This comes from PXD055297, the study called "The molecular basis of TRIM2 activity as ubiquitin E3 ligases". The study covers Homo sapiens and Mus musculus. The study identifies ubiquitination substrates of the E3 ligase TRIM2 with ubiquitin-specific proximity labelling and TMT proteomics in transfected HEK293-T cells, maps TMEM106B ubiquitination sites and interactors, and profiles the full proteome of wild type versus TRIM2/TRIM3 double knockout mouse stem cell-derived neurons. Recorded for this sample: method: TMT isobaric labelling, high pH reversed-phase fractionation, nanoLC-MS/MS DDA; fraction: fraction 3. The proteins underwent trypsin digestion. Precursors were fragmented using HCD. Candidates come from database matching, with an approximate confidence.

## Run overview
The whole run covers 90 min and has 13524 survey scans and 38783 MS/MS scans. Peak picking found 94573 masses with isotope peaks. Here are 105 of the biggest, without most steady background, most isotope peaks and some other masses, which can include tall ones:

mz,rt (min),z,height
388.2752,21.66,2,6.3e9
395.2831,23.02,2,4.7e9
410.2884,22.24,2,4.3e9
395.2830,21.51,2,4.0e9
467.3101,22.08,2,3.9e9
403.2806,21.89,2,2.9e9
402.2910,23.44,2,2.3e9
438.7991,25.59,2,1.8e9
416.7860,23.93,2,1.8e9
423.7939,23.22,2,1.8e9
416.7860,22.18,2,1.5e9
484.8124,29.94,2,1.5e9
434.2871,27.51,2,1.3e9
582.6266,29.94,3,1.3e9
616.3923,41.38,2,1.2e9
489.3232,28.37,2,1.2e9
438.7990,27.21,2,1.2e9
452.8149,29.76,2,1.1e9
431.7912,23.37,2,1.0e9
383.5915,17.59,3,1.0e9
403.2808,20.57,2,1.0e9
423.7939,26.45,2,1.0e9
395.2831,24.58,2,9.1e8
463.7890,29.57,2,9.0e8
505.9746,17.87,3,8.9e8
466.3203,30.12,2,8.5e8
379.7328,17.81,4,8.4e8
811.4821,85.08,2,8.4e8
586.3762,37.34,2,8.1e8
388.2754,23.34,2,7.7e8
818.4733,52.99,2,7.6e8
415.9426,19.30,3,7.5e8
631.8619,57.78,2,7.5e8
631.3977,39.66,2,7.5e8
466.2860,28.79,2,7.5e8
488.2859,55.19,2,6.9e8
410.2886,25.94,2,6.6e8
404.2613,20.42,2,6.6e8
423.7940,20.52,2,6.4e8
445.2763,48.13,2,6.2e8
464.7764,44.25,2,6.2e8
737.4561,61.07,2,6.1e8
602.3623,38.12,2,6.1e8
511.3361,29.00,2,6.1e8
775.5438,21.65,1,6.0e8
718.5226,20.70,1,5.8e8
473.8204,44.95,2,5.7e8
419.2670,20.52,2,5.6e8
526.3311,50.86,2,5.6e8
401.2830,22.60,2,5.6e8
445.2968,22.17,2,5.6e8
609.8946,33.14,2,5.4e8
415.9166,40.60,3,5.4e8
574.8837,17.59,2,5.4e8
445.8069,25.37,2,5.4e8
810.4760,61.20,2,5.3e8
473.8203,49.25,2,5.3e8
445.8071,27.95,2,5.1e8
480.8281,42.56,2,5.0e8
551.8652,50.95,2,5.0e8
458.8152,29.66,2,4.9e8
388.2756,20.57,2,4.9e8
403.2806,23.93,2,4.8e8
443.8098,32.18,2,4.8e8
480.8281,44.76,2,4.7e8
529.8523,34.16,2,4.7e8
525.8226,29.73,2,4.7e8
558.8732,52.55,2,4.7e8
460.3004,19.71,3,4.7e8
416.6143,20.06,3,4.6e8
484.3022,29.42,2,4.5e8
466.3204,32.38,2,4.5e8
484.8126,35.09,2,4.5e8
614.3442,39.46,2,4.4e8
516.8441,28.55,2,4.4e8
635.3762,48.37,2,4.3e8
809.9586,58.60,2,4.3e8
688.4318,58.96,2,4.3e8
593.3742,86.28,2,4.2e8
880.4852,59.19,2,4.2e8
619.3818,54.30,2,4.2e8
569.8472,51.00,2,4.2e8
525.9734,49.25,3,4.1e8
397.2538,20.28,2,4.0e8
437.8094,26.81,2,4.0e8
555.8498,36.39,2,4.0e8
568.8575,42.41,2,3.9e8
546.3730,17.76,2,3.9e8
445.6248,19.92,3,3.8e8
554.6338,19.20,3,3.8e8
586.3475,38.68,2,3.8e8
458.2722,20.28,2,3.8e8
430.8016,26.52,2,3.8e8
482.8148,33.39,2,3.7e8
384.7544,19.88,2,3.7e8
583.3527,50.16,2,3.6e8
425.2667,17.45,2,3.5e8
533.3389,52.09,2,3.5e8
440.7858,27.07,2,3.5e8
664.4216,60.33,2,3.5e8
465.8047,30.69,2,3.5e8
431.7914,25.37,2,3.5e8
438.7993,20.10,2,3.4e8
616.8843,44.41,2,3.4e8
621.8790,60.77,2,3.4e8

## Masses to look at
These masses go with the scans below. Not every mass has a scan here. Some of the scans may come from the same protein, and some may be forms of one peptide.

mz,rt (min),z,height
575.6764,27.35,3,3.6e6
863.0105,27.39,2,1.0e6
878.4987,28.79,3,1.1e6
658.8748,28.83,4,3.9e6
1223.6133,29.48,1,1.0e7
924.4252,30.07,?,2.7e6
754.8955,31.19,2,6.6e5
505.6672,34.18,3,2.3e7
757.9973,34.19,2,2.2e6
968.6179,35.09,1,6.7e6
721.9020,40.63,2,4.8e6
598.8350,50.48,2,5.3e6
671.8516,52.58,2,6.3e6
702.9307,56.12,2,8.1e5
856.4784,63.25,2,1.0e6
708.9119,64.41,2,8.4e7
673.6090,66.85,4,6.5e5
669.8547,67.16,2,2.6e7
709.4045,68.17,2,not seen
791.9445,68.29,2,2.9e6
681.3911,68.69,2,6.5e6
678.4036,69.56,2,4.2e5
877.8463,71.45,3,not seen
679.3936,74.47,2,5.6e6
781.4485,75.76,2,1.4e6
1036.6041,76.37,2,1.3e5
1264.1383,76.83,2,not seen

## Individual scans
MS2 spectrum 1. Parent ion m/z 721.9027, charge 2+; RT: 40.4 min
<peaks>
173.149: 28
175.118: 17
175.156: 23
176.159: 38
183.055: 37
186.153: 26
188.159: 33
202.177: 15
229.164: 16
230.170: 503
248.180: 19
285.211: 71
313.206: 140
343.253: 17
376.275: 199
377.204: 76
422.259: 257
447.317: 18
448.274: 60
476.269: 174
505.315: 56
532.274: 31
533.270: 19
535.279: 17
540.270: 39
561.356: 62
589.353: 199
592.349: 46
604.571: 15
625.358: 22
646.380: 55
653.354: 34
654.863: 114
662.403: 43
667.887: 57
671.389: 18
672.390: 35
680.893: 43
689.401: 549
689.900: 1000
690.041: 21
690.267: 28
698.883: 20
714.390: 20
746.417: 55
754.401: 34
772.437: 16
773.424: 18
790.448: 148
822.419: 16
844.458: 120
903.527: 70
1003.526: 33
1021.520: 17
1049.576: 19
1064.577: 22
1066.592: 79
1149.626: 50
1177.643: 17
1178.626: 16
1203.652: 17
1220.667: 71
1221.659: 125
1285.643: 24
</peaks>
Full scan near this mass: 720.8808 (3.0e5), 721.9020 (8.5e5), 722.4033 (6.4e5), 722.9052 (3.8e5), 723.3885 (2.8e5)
Peptide: [TMT6plex]-M[Oxidation]YLTPSEK[TMT6plex]
P(correct): 0.99
Protein: Cytoplasmic FMR1-interacting protein 2 (Cyfip2, Q5SQX6) (or a close relative)
What each peak is:
376.275	y(1)
505.315	y(2)
592.349	y(3)
689.401	y(4)
790.448	y(5)
903.527	y(6)
1066.592	y(7)
377.204	b(1)
540.270	b(2)
653.354	b(3)
754.401	b(4)
671.389	y(4)-H2O
772.437	y(5)-H2O
773.424	y(5)-NH3
1049.576	y(7)-NH3
476.269	b(2)-CH4SO
589.353	b(3)-CH4SO
1003.526	b(7)-CH4SO
625.358	a(3)
689.900	parent-CH4SO 2+
230.170	cleaved tag

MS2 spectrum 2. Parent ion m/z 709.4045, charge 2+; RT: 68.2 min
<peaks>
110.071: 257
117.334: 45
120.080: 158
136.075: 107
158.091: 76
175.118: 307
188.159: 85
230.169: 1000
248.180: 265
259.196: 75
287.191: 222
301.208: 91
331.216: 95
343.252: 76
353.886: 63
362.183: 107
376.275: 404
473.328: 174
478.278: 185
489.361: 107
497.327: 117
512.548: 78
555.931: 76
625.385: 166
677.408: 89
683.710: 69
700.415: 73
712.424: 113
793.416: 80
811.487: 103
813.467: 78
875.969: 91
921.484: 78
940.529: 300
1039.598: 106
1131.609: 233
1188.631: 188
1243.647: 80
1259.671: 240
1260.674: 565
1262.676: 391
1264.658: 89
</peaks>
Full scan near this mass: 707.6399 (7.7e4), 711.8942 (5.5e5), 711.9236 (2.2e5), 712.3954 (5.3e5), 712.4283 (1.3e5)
Peptide: [TMT6plex]-GPLQSVQ[Deamidated]VFGR
P(correct): 0.99
Protein: Small ribosomal subunit protein uS9 (Rps16, P14131)
What each peak is:
175.118	y(1)
478.278	y(4)
793.416	y(7)
921.484	y(8)
1131.609	y(10)
287.191	b(1)
497.327	b(3)
625.385	b(4)
712.424	b(5)
811.487	b(6)
940.529	b(7)
1039.598	b(8)
158.091	y(1)-NH3
362.183	y(3)-NH3
259.196	a(1)
120.080	Imm-F
230.169	cleaved tag

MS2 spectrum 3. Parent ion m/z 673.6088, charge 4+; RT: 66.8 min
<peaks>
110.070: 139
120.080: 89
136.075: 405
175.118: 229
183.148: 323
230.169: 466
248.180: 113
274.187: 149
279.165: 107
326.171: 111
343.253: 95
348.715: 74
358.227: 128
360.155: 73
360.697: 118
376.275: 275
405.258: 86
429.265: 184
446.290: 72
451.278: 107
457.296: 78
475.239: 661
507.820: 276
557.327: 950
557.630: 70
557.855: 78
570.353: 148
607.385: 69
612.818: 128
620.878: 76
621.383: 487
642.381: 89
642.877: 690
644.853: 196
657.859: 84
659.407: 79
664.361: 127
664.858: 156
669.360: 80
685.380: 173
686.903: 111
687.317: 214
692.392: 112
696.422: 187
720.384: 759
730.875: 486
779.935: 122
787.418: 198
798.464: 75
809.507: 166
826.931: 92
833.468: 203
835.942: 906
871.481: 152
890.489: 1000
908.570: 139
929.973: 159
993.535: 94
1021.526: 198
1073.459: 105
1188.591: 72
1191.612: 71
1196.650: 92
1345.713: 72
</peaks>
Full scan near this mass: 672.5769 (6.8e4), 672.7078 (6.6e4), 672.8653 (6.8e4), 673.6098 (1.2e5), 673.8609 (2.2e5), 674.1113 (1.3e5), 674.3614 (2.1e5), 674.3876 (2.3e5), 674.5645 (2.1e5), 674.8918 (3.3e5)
Peptide: [TMT6plex]-QAQYLGMPIN[Deamidated]GPFK[TMT6plex]PDHYR
P(correct): 0.98
Protein: Adenosylhomocysteinase (Ahcy, P50247)
What each peak is:
175.118	y(1)
475.239	y(3)
687.317	y(5)
644.853	y(8) 2+
1345.713	y(9)
730.875	y(10) 2+
787.418	y(11) 2+
835.942	y(12) 2+
557.630	y(12) 3+
929.973	y(14) 2+
358.227	b(1)
429.265	b(2)
557.327	b(3)
720.384	b(4)
833.468	b(5)
890.489	b(6)
1021.526	b(7)
664.361	y(9)-H2O 2+
826.931	y(12)-H2O 2+
692.392	a(4)
993.535	a(7)
326.171	internal-PIN[Deamidated]
659.407	internal-GPFK[TMT6plex]
110.070	Imm-H
120.080	Imm-F
136.075	Imm-Y
230.169	cleaved tag
664.858	y(9)-H2O 2+ M+1

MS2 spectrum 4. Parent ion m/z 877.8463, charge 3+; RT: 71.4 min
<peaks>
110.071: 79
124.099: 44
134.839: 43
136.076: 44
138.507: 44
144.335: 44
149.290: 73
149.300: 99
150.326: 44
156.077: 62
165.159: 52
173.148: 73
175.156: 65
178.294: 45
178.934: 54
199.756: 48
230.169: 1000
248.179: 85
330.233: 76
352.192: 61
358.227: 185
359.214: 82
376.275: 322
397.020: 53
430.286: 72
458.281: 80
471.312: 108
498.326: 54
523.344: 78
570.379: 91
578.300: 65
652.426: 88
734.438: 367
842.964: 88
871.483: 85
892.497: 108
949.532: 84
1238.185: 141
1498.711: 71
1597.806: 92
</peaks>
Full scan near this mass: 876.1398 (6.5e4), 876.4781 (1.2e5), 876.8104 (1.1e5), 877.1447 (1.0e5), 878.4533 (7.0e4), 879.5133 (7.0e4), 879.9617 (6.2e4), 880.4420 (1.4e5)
Peptide: [TMT6plex]-QLVNGEINDDK[TMT6plex]VIPNFK[TMT6plex] via the M+1 peak
P(correct): 0.98
Protein: Remodeling and spacing factor 1 (Rsf1, E9PWW9)
What each peak is:
376.275	y(1)
523.344	y(2)
734.438	y(4)
652.426	y(7) 2+
358.227	b(1)
471.312	b(2)
570.379	b(3)
842.964	b(11) 2+
892.497	b(12) 2+
330.233	a(1)
230.169	cleaved tag

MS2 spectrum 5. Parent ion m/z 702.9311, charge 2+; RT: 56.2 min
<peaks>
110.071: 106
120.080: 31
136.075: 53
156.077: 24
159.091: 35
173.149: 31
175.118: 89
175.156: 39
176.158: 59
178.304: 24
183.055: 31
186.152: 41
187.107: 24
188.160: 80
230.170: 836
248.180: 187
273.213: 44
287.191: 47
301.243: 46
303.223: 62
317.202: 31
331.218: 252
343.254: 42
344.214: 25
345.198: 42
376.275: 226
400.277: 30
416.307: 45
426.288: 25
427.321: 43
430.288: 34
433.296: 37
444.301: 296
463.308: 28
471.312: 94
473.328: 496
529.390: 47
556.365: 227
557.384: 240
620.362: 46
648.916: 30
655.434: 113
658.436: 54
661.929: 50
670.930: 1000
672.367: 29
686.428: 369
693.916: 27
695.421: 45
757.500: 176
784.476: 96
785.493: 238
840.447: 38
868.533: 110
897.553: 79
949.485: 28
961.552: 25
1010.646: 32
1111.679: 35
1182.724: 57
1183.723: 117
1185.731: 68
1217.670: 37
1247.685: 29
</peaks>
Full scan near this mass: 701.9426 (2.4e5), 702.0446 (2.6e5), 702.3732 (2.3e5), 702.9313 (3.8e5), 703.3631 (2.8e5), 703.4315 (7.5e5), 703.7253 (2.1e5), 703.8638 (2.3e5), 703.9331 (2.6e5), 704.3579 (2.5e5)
Peptide: [TMT6plex]-TLIEVM[Oxidation]PK[TMT6plex]
P(correct): 0.99
Protein: Cytoplasmic FMR1-interacting protein 2 (Cyfip2, Q5SQX6)
What each peak is:
376.275	y(1)
473.328	y(2)
620.362	y(3)
961.552	y(6)
331.218	b(1)
444.301	b(2)
557.384	b(3)
686.428	b(4)
785.493	b(5)
556.365	y(3)-CH4SO
655.434	y(4)-CH4SO
784.476	y(5)-CH4SO
897.553	y(6)-CH4SO
1010.646	y(7)-CH4SO
426.288	b(2)-H2O
868.533	b(6)-CH4SO
303.223	a(1)
416.307	a(2)
529.390	a(3)
658.436	a(4)
757.500	a(5)
670.930	parent-CH4SO 2+
230.170	cleaved tag

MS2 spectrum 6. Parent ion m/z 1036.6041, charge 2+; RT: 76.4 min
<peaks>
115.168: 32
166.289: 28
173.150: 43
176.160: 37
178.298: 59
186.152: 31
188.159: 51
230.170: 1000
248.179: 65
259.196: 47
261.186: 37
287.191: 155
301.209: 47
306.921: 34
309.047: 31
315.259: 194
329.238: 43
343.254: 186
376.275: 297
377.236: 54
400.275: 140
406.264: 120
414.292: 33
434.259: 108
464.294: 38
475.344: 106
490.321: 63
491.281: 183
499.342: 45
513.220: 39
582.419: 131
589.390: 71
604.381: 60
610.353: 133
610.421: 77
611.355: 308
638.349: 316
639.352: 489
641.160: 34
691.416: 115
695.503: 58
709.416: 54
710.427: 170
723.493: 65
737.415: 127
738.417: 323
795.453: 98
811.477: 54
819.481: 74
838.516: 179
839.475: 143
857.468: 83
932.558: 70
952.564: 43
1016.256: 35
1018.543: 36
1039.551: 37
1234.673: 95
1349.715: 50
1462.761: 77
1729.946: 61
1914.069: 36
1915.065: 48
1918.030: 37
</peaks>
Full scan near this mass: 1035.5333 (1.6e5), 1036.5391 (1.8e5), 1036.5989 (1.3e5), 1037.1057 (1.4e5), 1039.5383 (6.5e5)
Peptide: [TMT6plex]-IGPILDNSTLQSEVK[TMT6plex]
P(correct): 0.99
Protein: Serine/threonine-protein phosphatase 2A 65 kDa regulatory subunit A alpha isoform (Ppp2r1a, Q76MZ3)
What each peak is:
376.275	y(1)
475.344	y(2)
604.381	y(3)
691.416	y(4)
819.481	y(5)
932.558	y(6)
1234.673	y(9)
1349.715	y(10)
1729.946	y(14)
343.254	b(1)
400.275	b(2)
610.421	b(4)
723.493	b(5)
838.516	b(6)
952.564	b(7)
315.259	a(1)
582.419	a(4)
695.503	a(5)
230.170	cleaved tag

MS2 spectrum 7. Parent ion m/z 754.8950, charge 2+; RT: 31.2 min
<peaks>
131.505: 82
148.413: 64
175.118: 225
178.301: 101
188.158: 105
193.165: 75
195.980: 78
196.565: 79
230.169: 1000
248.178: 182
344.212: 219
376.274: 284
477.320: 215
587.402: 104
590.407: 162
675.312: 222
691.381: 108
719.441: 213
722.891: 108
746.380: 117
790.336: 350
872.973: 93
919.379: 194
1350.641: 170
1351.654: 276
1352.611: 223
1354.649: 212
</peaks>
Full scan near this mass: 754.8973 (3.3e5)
Peptide: [TMT6plex]-NSEDDELTK[TMT6plex]
P(correct): 0.99
Protein: Remodeling and spacing factor 1 (Rsf1, E9PWW9)
What each peak is:
376.274	y(1)
477.320	y(2)
590.407	y(3)
719.441	y(4)
344.212	b(1)
675.312	b(4)
790.336	b(5)
919.379	b(6)
746.380	parent-NH3 2+
230.169	cleaved tag

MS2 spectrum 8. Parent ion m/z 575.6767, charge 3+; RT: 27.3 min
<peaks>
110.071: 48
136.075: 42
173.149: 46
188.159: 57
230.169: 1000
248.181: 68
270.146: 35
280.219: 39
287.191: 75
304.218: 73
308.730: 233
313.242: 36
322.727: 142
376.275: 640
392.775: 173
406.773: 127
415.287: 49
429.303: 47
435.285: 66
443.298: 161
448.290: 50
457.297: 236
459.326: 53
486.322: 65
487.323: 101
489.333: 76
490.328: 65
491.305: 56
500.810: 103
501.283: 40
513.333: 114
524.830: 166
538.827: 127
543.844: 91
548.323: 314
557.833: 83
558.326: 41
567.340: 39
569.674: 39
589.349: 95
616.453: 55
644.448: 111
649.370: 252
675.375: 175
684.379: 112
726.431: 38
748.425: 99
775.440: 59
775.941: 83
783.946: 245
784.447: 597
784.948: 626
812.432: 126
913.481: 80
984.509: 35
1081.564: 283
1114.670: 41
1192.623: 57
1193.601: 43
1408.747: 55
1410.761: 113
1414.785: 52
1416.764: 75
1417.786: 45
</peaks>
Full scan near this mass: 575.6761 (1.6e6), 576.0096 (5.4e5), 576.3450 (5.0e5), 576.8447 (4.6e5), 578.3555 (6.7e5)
Peptide: [TMT6plex]-GK[TMT6plex]PATYTGDK[TMT6plex]
P(correct): 0.99
Protein: Putative transmembrane protein INAFM2 (INAFM2, P0DMQ5, Homo sapiens)
What each peak is:
376.275	y(1)
491.305	y(2)
548.323	y(3)
649.370	y(4)
812.432	y(5)
913.481	y(6)
984.509	y(7)
1081.564	y(8)
287.191	b(1)
644.448	b(2)
322.727	b(2) 2+
406.773	b(4) 2+
457.297	b(5) 2+
538.827	b(6) 2+
589.349	b(7) 2+
675.375	b(9) 2+
448.290	b(5)-H2O 2+
616.453	a(2)
569.674	parent-H2O 3+
270.146	internal-PAT
136.075	Imm-Y
230.169	cleaved tag

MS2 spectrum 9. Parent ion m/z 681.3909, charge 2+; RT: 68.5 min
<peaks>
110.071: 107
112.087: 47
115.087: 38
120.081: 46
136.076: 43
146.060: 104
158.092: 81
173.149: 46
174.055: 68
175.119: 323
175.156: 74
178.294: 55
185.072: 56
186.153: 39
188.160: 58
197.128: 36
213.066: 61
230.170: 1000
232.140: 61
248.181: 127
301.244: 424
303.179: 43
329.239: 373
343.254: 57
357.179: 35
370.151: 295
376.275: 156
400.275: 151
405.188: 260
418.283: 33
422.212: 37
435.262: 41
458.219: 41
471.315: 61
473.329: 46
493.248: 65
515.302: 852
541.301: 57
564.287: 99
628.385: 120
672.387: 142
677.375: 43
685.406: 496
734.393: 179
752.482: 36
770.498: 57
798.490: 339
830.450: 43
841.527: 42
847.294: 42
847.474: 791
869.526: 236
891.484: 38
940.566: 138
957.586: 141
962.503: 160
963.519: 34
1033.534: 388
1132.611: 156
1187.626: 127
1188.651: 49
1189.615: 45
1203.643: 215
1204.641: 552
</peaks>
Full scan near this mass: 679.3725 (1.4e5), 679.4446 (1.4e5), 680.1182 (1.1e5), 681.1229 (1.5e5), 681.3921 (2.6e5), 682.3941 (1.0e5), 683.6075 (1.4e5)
Peptide: [TMT6plex]-VADIGLAAW[Trp->Kynurenin]GR
P(correct): 0.90
Protein: Adenosylhomocysteinase (Ahcy, P50247)
What each peak is:
175.119	y(1)
232.140	y(2)
422.212	y(3)
493.248	y(4)
564.287	y(5)
677.375	y(6)
734.393	y(7)
847.474	y(8)
962.503	y(9)
1033.534	y(10)
329.239	b(1)
400.275	b(2)
515.302	b(3)
628.385	b(4)
685.406	b(5)
798.490	b(6)
869.526	b(7)
940.566	b(8)
158.092	y(1)-NH3
405.188	y(3)-NH3
830.450	y(8)-NH3
301.244	a(1)
770.498	a(6)
841.527	a(7)
672.387	parent-H2O 2+
112.087	Imm-R-NH3
230.170	cleaved tag

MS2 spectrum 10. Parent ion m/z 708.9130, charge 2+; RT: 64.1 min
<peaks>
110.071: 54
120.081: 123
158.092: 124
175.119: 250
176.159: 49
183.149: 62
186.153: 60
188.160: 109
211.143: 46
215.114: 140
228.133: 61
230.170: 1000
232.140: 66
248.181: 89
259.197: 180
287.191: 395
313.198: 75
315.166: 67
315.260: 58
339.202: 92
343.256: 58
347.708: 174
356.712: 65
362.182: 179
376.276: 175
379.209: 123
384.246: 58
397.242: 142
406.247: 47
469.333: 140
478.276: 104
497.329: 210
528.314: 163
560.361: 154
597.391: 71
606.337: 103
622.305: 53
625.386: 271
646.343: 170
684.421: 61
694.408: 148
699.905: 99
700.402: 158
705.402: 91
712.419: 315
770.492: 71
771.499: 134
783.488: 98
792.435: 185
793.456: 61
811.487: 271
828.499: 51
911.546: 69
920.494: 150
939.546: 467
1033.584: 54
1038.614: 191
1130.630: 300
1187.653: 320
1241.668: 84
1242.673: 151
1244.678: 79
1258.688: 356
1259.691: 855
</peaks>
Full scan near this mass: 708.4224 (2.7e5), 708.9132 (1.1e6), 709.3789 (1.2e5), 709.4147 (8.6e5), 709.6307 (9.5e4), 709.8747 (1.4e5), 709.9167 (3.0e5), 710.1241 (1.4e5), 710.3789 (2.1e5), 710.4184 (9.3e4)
Relative to scan 2, this peptide measures about 0.98 Da lighter. Shared peaks include scan 2's b(1), b(3), b(4), b(5), b(6), y(1) and y(4). Shifted by that mass: that scan's b(7) to 939.546, b(8) to 1038.614, y(7) to 792.435, y(8) to 920.494, y(10) to 1130.630.
Peptide: [TMT6plex]-GPLQSVQVFGR
P(correct): 0.99
Protein: Small ribosomal subunit protein uS9 (Rps16, P14131)
What each peak is:
175.119	y(1)
232.140	y(2)
379.209	y(3)
478.276	y(4)
606.337	y(5)
705.402	y(6)
792.435	y(7)
920.494	y(8)
1033.584	y(9)
1130.630	y(10)
287.191	b(1)
384.246	b(2)
497.329	b(3)
625.386	b(4)
712.419	b(5)
811.487	b(6)
939.546	b(7)
1038.614	b(8)
158.092	y(1)-NH3
215.114	y(2)-NH3
362.182	y(3)-NH3
694.408	b(5)-H2O
259.197	a(1)
469.333	a(3)
597.391	a(4)
684.421	a(5)
783.488	a(6)
911.546	a(7)
699.905	parent-H2O 2+
700.402	parent-NH3 2+
183.149	internal-PL-CO
211.143	internal-PL
228.133	internal-VQ
315.166	internal-QSV
339.202	internal-PLQ
120.081	Imm-F
230.170	cleaved tag

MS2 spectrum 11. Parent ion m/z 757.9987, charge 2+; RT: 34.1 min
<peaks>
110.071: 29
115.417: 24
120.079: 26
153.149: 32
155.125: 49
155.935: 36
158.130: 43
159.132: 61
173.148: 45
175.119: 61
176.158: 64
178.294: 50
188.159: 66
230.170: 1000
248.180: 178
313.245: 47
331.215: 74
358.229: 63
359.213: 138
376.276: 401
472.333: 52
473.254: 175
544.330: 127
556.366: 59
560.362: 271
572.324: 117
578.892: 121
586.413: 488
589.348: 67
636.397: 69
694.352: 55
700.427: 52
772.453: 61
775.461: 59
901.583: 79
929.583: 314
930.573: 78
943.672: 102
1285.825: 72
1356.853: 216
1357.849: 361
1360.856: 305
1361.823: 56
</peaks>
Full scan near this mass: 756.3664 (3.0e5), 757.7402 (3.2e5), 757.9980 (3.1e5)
Peptide: [TMT6plex]-ENVK[TMT6plex]PIK[TMT6plex]
P(correct): 0.90
Protein: Remodeling and spacing factor 1 (Rsf1, E9PWW9)
What each peak is:
376.276	y(1)
586.413	y(3)
943.672	y(4)
578.892	y(6) 2+
359.213	b(1)
473.254	b(2)
572.324	b(3)
929.583	b(4)
331.215	a(1)
544.330	a(3)
901.583	a(4)
230.170	cleaved tag

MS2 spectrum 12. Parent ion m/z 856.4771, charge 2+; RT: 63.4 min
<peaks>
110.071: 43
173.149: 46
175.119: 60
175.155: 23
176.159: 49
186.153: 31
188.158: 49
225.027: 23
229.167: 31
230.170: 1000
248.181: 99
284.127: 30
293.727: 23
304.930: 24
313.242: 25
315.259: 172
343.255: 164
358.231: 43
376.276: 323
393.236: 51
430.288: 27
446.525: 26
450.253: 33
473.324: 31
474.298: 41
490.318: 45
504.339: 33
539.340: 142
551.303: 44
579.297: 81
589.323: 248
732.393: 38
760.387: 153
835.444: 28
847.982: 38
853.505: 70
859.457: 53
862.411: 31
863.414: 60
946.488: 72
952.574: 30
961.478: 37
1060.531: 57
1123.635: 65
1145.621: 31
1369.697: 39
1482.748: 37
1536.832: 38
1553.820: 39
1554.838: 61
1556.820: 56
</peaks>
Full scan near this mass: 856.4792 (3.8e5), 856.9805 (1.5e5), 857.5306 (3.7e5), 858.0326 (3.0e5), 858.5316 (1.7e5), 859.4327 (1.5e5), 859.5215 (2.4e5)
Peptide: [TMT6plex]-LMDGNVSNIYK[TMT6plex]
P(correct): 0.99
Protein: Cytoplasmic FMR1-interacting protein 2 (Cyfip2, Q5SQX6)
What each peak is:
376.276	y(1)
539.340	y(2)
853.505	y(5)
952.574	y(6)
1123.635	y(8)
1369.697	y(10)
343.255	b(1)
474.298	b(2)
589.323	b(3)
760.387	b(5)
859.457	b(6)
946.488	b(7)
1060.531	b(8)
315.259	a(1)
732.393	a(5)
230.170	cleaved tag

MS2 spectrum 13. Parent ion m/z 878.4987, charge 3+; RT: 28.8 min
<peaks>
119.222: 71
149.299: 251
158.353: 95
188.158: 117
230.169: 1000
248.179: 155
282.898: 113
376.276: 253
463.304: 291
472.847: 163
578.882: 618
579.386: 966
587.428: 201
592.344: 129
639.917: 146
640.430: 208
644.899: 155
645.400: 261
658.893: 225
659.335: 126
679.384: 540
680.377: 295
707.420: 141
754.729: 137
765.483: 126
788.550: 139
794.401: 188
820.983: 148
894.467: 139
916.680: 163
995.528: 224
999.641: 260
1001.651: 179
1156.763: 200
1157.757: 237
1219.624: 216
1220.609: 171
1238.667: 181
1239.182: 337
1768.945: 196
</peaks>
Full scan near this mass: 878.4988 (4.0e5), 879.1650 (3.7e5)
Peptide: [TMT6plex]-K[TMT6plex]K[TMT6plex]PDC[Carbamidomethyl]PPQTVDSESK[TMT6plex] via the M+1 peak
P(correct): 0.98
Protein: Remodeling and spacing factor 1 (Rsf1, E9PWW9)
What each peak is:
376.276	y(1)
463.304	y(2)
592.344	y(3)
679.384	y(4)
794.401	y(5)
1219.624	y(9)
587.428	b(1)
472.847	b(2) 2+
1156.763	b(4)
578.882	b(4) 2+
658.893	b(5) 2+
707.420	b(6) 2+
916.680	a(2)
230.169	cleaved tag
579.386	b(4) 2+ M+1
1157.757	b(4) M+1

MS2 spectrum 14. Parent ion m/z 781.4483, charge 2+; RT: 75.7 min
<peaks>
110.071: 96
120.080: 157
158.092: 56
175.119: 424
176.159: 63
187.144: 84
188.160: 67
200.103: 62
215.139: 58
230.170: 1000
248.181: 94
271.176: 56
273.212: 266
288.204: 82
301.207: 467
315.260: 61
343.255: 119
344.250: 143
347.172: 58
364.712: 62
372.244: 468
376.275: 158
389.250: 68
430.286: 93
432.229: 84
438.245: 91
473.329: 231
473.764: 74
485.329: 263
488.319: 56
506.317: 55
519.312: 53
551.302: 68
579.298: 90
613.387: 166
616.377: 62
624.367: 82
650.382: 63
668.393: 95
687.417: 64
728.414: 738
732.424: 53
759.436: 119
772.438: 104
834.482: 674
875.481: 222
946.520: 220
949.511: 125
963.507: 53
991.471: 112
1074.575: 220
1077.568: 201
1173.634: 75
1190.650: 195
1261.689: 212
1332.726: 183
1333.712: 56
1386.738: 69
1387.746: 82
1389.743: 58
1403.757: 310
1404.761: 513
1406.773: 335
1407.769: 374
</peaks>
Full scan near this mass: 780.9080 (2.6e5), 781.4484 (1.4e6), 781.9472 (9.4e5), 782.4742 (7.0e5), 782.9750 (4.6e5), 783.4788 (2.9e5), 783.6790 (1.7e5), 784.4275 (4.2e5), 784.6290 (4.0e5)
Peptide: [TMT6plex]-AALQDFAQVTLR
P(correct): 0.99
Protein: Cytoplasmic FMR1-interacting protein 2 (Cyfip2, Q5SQX6)
What each peak is:
175.119	y(1)
288.204	y(2)
389.250	y(3)
488.319	y(4)
616.377	y(5)
687.417	y(6)
834.482	y(7)
949.511	y(8)
1077.568	y(9)
1190.650	y(10)
1261.689	y(11)
301.207	b(1)
372.244	b(2)
485.329	b(3)
613.387	b(4)
728.414	b(5)
875.481	b(6)
946.520	b(7)
1074.575	b(8)
158.092	y(1)-NH3
271.176	y(2)-NH3
273.212	a(1)
344.250	a(2)
772.438	parent-H2O 2+
187.144	internal-TL-CO
200.103	internal-AQ
215.139	internal-TL
347.172	internal-FAQ
120.080	Imm-F
230.170	cleaved tag

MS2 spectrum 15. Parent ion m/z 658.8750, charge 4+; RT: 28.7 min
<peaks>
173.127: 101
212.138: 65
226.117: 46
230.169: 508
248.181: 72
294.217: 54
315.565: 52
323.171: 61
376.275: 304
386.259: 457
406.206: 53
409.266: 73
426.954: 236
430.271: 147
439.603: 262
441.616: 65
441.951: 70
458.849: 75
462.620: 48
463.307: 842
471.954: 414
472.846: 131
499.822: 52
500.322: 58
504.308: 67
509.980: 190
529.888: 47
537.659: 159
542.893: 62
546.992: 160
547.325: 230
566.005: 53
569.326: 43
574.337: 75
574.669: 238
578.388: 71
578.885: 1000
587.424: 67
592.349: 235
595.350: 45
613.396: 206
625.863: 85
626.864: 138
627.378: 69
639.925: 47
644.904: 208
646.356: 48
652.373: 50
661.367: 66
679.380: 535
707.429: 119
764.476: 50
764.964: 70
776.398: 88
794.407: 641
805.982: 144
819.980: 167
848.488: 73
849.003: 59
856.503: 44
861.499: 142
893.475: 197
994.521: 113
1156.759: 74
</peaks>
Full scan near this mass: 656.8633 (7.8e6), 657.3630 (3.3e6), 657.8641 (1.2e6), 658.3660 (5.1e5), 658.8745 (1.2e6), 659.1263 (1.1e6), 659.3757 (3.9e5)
Peptide: [TMT6plex]-K[TMT6plex]K[TMT6plex]PDC[Carbamidomethyl]PPQTVDSESK[TMT6plex]
P(correct): 0.99
Protein: Remodeling and spacing factor 1 (Rsf1, E9PWW9)
What each peak is:
376.275	y(1)
463.307	y(2)
592.349	y(3)
679.380	y(4)
794.407	y(5)
893.475	y(6)
994.521	y(7)
587.424	b(1)
294.217	b(1) 2+
472.846	b(2) 2+
315.565	b(2) 3+
1156.759	b(4)
578.885	b(4) 2+
386.259	b(4) 3+
439.603	b(5) 3+
707.429	b(6) 2+
471.954	b(6) 3+
504.308	b(7) 3+
819.980	b(8) 2+
546.992	b(8) 3+
574.337	y(3)-H2O
661.367	y(4)-H2O
776.398	y(5)-H2O
861.499	b(9)-H2O 2+
226.117	internal-PQ
323.171	internal-PPQ
230.169	cleaved tag
547.325	b(8) 3+ M+1

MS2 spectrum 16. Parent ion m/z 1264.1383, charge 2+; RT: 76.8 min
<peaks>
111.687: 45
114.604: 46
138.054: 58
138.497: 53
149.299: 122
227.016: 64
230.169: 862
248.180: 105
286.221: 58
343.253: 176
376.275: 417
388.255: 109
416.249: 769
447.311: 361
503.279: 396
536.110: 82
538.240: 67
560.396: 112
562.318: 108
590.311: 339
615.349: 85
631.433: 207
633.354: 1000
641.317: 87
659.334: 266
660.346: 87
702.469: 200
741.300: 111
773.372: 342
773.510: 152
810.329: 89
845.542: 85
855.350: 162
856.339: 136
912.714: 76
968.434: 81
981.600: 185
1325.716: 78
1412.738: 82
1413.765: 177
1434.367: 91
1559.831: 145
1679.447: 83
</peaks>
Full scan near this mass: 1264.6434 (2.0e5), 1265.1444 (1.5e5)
Peptide: [TMT6plex]-WSSC[Trioxidation]NIFSTQDHAAAAIAK[TMT6plex]
P(correct): 0.90
Protein: Adenosylhomocysteinase (Ahcy, P50247)
What each peak is:
376.275	y(1)
447.311	y(2)
560.396	y(3)
631.433	y(4)
702.469	y(5)
773.510	y(6)
981.600	y(8)
1559.831	y(13)
416.249	b(1)
503.279	b(2)
590.311	b(3)
741.300	b(4)
855.350	b(5)
968.434	b(6)
388.255	a(1)
562.318	a(3)
230.169	cleaved tag

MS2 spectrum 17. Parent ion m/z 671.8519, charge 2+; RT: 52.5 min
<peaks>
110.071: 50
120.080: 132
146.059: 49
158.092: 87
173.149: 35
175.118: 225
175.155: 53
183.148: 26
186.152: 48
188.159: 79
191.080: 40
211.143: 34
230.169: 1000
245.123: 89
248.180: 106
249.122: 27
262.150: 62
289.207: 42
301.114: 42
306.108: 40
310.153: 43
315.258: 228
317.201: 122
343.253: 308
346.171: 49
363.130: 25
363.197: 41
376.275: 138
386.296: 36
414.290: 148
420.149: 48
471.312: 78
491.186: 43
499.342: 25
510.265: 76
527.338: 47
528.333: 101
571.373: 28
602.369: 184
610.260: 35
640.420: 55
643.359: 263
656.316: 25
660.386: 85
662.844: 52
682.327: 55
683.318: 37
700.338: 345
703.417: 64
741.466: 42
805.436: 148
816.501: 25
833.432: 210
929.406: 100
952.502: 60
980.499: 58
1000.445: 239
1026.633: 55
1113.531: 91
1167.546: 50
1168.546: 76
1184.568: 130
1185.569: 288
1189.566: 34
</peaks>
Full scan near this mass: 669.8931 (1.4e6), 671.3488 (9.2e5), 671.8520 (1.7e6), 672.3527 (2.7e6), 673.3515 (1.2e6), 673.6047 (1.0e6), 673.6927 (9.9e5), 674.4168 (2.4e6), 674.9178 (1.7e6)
Peptide: [TMT6plex]-LAGGDW[Trp->Kynurenin]FTSR
P(correct): 0.90
Protein: Serine/threonine-protein phosphatase 2A 65 kDa regulatory subunit A alpha isoform (Ppp2r1a, Q76MZ3)
What each peak is:
175.118	y(1)
262.150	y(2)
363.197	y(3)
510.265	y(4)
700.338	y(5)
929.406	y(8)
1000.445	y(9)
343.253	b(1)
414.290	b(2)
471.312	b(3)
528.333	b(4)
643.359	b(5)
833.432	b(6)
980.499	b(7)
158.092	y(1)-NH3
245.123	y(2)-NH3
346.171	y(3)-NH3
682.327	y(5)-H2O
683.318	y(5)-NH3
315.258	a(1)
386.296	a(2)
805.436	a(6)
952.502	a(7)
662.844	parent-H2O 2+
249.122	internal-FT
301.114	internal-AGGD
306.108	internal-DW[Trp->Kynurenin]
363.130	internal-GDW[Trp->Kynurenin]
420.149	internal-GGDW[Trp->Kynurenin]
120.080	Imm-F
230.169	cleaved tag

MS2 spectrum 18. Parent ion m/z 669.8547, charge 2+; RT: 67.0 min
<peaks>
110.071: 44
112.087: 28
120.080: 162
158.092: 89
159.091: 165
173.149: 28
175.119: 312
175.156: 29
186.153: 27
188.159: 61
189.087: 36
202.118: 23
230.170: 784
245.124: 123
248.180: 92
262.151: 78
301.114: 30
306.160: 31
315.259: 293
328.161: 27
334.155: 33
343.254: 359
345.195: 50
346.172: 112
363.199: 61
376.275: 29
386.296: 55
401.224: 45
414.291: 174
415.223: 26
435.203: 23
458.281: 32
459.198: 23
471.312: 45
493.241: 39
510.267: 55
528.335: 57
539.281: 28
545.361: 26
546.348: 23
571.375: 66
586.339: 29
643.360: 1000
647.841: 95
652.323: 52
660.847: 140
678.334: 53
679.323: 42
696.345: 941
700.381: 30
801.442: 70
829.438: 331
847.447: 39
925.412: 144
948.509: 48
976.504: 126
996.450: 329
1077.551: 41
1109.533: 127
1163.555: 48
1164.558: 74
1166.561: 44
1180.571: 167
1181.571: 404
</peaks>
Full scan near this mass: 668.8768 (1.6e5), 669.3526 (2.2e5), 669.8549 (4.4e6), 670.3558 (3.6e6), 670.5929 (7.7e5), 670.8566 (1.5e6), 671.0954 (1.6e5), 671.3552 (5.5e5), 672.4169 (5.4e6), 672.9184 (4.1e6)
Relative to scan 17, this peptide measures about 3.99 Da lighter. Shared peaks include scan 17's b(2), b(3), b(4), b(5), y(1), y(2), y(3) and y(4). Shifted by that mass: that scan's b(6) to 829.438, b(7) to 976.504, y(5) to 696.345, y(8) to 925.412, y(9) to 996.450.
Peptide: [TMT6plex]-LAGGDWFTSR
P(correct): 0.99
Protein: Serine/threonine-protein phosphatase 2A 65 kDa regulatory subunit A alpha isoform (Ppp2r1a, Q76MZ3)
What each peak is:
175.119	y(1)
262.151	y(2)
363.199	y(3)
510.267	y(4)
696.345	y(5)
925.412	y(8)
996.450	y(9)
343.254	b(1)
414.291	b(2)
471.312	b(3)
528.335	b(4)
643.360	b(5)
829.438	b(6)
976.504	b(7)
1077.551	b(8)
158.092	y(1)-NH3
245.124	y(2)-NH3
346.172	y(3)-NH3
493.241	y(4)-NH3
678.334	y(5)-H2O
679.323	y(5)-NH3
315.259	a(1)
386.296	a(2)
801.442	a(6)
948.509	a(7)
660.847	parent-H2O 2+
189.087	internal-TS
301.114	internal-AGGD
306.160	internal-WF-CO
334.155	internal-WF
435.203	internal-WFT
112.087	Imm-R-NH3
120.080	Imm-F
159.091	Imm-W
230.170	cleaved tag

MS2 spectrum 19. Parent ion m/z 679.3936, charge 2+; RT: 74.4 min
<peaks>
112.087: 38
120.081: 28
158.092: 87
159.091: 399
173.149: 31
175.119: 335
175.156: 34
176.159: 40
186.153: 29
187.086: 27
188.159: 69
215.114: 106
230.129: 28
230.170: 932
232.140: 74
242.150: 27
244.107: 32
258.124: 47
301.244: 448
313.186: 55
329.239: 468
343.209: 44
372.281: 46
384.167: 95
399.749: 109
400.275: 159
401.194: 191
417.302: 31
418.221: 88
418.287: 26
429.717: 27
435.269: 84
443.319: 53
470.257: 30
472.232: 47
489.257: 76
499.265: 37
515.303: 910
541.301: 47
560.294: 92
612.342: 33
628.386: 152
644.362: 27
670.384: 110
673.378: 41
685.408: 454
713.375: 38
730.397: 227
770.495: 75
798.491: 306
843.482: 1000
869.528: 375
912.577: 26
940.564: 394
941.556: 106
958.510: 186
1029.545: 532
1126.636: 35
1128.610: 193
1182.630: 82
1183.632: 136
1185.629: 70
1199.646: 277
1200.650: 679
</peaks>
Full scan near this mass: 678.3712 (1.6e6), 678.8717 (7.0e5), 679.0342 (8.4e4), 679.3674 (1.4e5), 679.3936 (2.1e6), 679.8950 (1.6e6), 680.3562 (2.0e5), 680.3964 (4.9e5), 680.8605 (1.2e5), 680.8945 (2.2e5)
Relative to scan 9, this peptide measures about 3.99 Da lighter. Recurring here: scan 9's b(3), b(4), b(5), b(6), b(7), b(8), y(1) and y(2). Moved by the same mass: that scan's y(3) to 418.221, y(4) to 489.257, y(5) to 560.294, y(6) to 673.378, y(7) to 730.397.
Peptide: [TMT6plex]-VADIGLAAWGR
P(correct): 0.99
Protein: Adenosylhomocysteinase (Ahcy, P50247)
What each peak is:
175.119	y(1)
232.140	y(2)
418.221	y(3)
489.257	y(4)
560.294	y(5)
673.378	y(6)
730.397	y(7)
843.482	y(8)
958.510	y(9)
1029.545	y(10)
329.239	b(1)
400.275	b(2)
515.303	b(3)
628.386	b(4)
685.408	b(5)
798.491	b(6)
869.528	b(7)
940.564	b(8)
1126.636	b(9)
158.092	y(1)-NH3
215.114	y(2)-NH3
401.194	y(3)-NH3
472.232	y(4)-NH3
713.375	y(7)-NH3
301.244	a(1)
372.281	a(2)
770.495	a(6)
912.577	a(8)
670.384	parent-H2O 2+
230.129	internal-AW-CO
242.150	internal-GLA
244.107	internal-WG
258.124	internal-AW
313.186	internal-GLAA
112.087	Imm-R-NH3
159.091	Imm-W
230.170	cleaved tag

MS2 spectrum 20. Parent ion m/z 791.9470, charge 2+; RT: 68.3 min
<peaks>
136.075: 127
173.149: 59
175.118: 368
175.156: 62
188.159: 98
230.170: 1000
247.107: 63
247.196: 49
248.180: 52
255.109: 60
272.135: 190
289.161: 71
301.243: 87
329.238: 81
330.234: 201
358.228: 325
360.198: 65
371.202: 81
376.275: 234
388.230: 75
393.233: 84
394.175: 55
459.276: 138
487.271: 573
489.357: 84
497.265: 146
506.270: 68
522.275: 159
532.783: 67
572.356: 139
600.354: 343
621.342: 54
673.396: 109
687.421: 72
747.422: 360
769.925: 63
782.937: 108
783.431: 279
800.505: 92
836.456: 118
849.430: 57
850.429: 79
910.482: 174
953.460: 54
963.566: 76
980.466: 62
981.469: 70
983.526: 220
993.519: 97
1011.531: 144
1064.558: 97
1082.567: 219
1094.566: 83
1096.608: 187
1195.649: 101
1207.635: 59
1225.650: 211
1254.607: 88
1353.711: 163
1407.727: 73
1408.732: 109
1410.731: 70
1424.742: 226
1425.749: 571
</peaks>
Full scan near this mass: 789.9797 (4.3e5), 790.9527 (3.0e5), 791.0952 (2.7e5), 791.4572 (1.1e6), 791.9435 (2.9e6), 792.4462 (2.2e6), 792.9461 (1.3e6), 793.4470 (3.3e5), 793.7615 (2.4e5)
Peptide: [TMT6plex]-QEIFYTAIVNR
P(correct): 0.99
Protein: Lymphocyte-specific helicase (Hells, Q60848)
What each peak is:
175.118	y(1)
289.161	y(2)
388.230	y(3)
572.356	y(5)
673.396	y(6)
836.456	y(7)
983.526	y(8)
1096.608	y(9)
1225.650	y(10)
358.228	b(1)
487.271	b(2)
600.354	b(3)
747.422	b(4)
910.482	b(5)
1011.531	b(6)
1082.567	b(7)
1195.649	b(8)
272.135	y(2)-NH3
371.202	y(3)-NH3
1207.635	y(10)-H2O
993.519	b(6)-H2O
1064.558	b(7)-H2O
330.234	a(1)
459.276	a(2)
782.937	parent-H2O 2+
783.431	parent-NH3 2+
136.075	Imm-Y
230.170	cleaved tag
Another precursor seems to contribute: [TMT6plex]-VSTLGLYMEANR/2 at m/z 791.93, with y(3) 360.198, b(5) 687.421, b(6) 800.505, b(7) 963.566, y(11) 1254.607, b(11) 1408.732

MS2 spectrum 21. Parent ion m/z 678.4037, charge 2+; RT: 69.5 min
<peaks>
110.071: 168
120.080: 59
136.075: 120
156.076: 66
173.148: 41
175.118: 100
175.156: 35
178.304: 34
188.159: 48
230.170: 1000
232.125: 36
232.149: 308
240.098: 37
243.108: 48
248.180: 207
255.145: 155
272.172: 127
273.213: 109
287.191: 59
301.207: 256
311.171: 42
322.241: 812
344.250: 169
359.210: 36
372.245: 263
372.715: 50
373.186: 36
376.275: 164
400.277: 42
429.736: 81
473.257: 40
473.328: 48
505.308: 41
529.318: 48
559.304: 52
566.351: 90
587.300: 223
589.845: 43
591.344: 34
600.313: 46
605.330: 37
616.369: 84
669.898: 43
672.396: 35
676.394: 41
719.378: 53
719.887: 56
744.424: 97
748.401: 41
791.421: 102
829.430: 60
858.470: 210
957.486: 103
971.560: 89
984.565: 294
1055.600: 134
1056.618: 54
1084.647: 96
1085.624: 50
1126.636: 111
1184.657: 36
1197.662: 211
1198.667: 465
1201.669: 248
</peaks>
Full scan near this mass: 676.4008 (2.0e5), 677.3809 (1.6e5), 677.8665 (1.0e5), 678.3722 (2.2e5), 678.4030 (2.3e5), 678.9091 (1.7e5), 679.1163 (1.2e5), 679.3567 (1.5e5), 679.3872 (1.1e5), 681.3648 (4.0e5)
Peptide: [TMT6plex]-AAPFQNILPR
P(correct): 0.99
Protein: Cytoplasmic FMR1-interacting protein 2 (Cyfip2, Q5SQX6) (or a close relative)
What each peak is:
175.118	y(1)
272.172	y(2)
984.565	y(8)
1055.600	y(9)
301.207	b(1)
372.245	b(2)
616.369	b(4)
744.424	b(5)
858.470	b(6)
971.560	b(7)
255.145	y(2)-NH3
273.213	a(1)
344.250	a(2)
373.186	internal-PFQ
600.313	internal-PFQNI
120.080	Imm-F
230.170	cleaved tag

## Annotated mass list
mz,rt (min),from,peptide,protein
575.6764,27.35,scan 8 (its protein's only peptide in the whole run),[TMT6plex]-GK[TMT6plex]PATYTGDK[TMT6plex],INAFM2 (rests on one peptide)
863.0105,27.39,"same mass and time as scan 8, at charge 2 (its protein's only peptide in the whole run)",[TMT6plex]-GK[TMT6plex]PATYTGDK[TMT6plex],INAFM2 (rests on one peptide)
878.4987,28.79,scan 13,[TMT6plex]-K[TMT6plex]K[TMT6plex]PDC[Carbamidomethyl]PPQTVDSESK[TMT6plex] via the M+1 peak,Rsf1
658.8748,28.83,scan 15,[TMT6plex]-K[TMT6plex]K[TMT6plex]PDC[Carbamidomethyl]PPQTVDSESK[TMT6plex],Rsf1
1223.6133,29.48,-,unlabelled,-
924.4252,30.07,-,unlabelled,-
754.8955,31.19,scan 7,[TMT6plex]-NSEDDELTK[TMT6plex],Rsf1
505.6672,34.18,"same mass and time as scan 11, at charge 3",[TMT6plex]-ENVK[TMT6plex]PIK[TMT6plex],Rsf1
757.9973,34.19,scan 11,[TMT6plex]-ENVK[TMT6plex]PIK[TMT6plex],Rsf1
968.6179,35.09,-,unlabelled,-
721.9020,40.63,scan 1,[TMT6plex]-M[Oxidation]YLTPSEK[TMT6plex],Cyfip2 (or a close relative)
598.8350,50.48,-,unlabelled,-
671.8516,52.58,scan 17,[TMT6plex]-LAGGDW[Trp->Kynurenin]FTSR,Ppp2r1a
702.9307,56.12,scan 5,[TMT6plex]-TLIEVM[Oxidation]PK[TMT6plex],Cyfip2
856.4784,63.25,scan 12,[TMT6plex]-LMDGNVSNIYK[TMT6plex],Cyfip2
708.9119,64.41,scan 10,[TMT6plex]-GPLQSVQVFGR,Rps16
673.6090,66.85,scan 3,[TMT6plex]-QAQYLGMPIN[Deamidated]GPFK[TMT6plex]PDHYR,Ahcy
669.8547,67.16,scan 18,[TMT6plex]-LAGGDWFTSR,Ppp2r1a
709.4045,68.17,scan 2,[TMT6plex]-GPLQSVQ[Deamidated]VFGR,Rps16
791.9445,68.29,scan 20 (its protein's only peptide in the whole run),[TMT6plex]-QEIFYTAIVNR,Hells (rests on one peptide)
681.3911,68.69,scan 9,[TMT6plex]-VADIGLAAW[Trp->Kynurenin]GR,Ahcy
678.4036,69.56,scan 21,[TMT6plex]-AAPFQNILPR,Cyfip2 (or a close relative)
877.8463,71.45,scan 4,[TMT6plex]-QLVNGEINDDK[TMT6plex]VIPNFK[TMT6plex] via the M+1 peak,Rsf1
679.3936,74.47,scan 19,[TMT6plex]-VADIGLAAWGR,Ahcy
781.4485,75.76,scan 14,[TMT6plex]-AALQDFAQVTLR,Cyfip2
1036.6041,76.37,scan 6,[TMT6plex]-IGPILDNSTLQSEVK[TMT6plex],Ppp2r1a
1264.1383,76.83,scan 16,[TMT6plex]-WSSC[Trioxidation]NIFSTQDHAAAAIAK[TMT6plex],Ahcy

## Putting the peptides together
- Scans 1, 5, 12, 14 and 21: 5 peptides of Cytoplasmic FMR1-interacting protein 2 (Cyfip2, Q5SQX6). These scans cover residues 253-260, 273-283, 481-492, 950-957 and 1024-1033 of its 1253 residues. 2 of the peptides could also come from a close relative.
- Scans 3, 9, 16 and 19: 3 peptides of Adenosylhomocysteinase (Ahcy, P50247). These scans cover residues 9-19, 76-94 and 413-431 of its 432 residues.
- Scans 4, 7, 11, 13 and 15: 4 peptides of Remodeling and spacing factor 1 (Rsf1, E9PWW9). These scans cover residues 322-328, 444-460, 747-761 and 1261-1269 of its 1441 residues.
- Scans 6, 17 and 18: 2 peptides of Serine/threonine-protein phosphatase 2A 65 kDa regulatory subunit A alpha isoform (Ppp2r1a, Q76MZ3). These scans cover residues 135-144 and 547-561 of its 589 residues.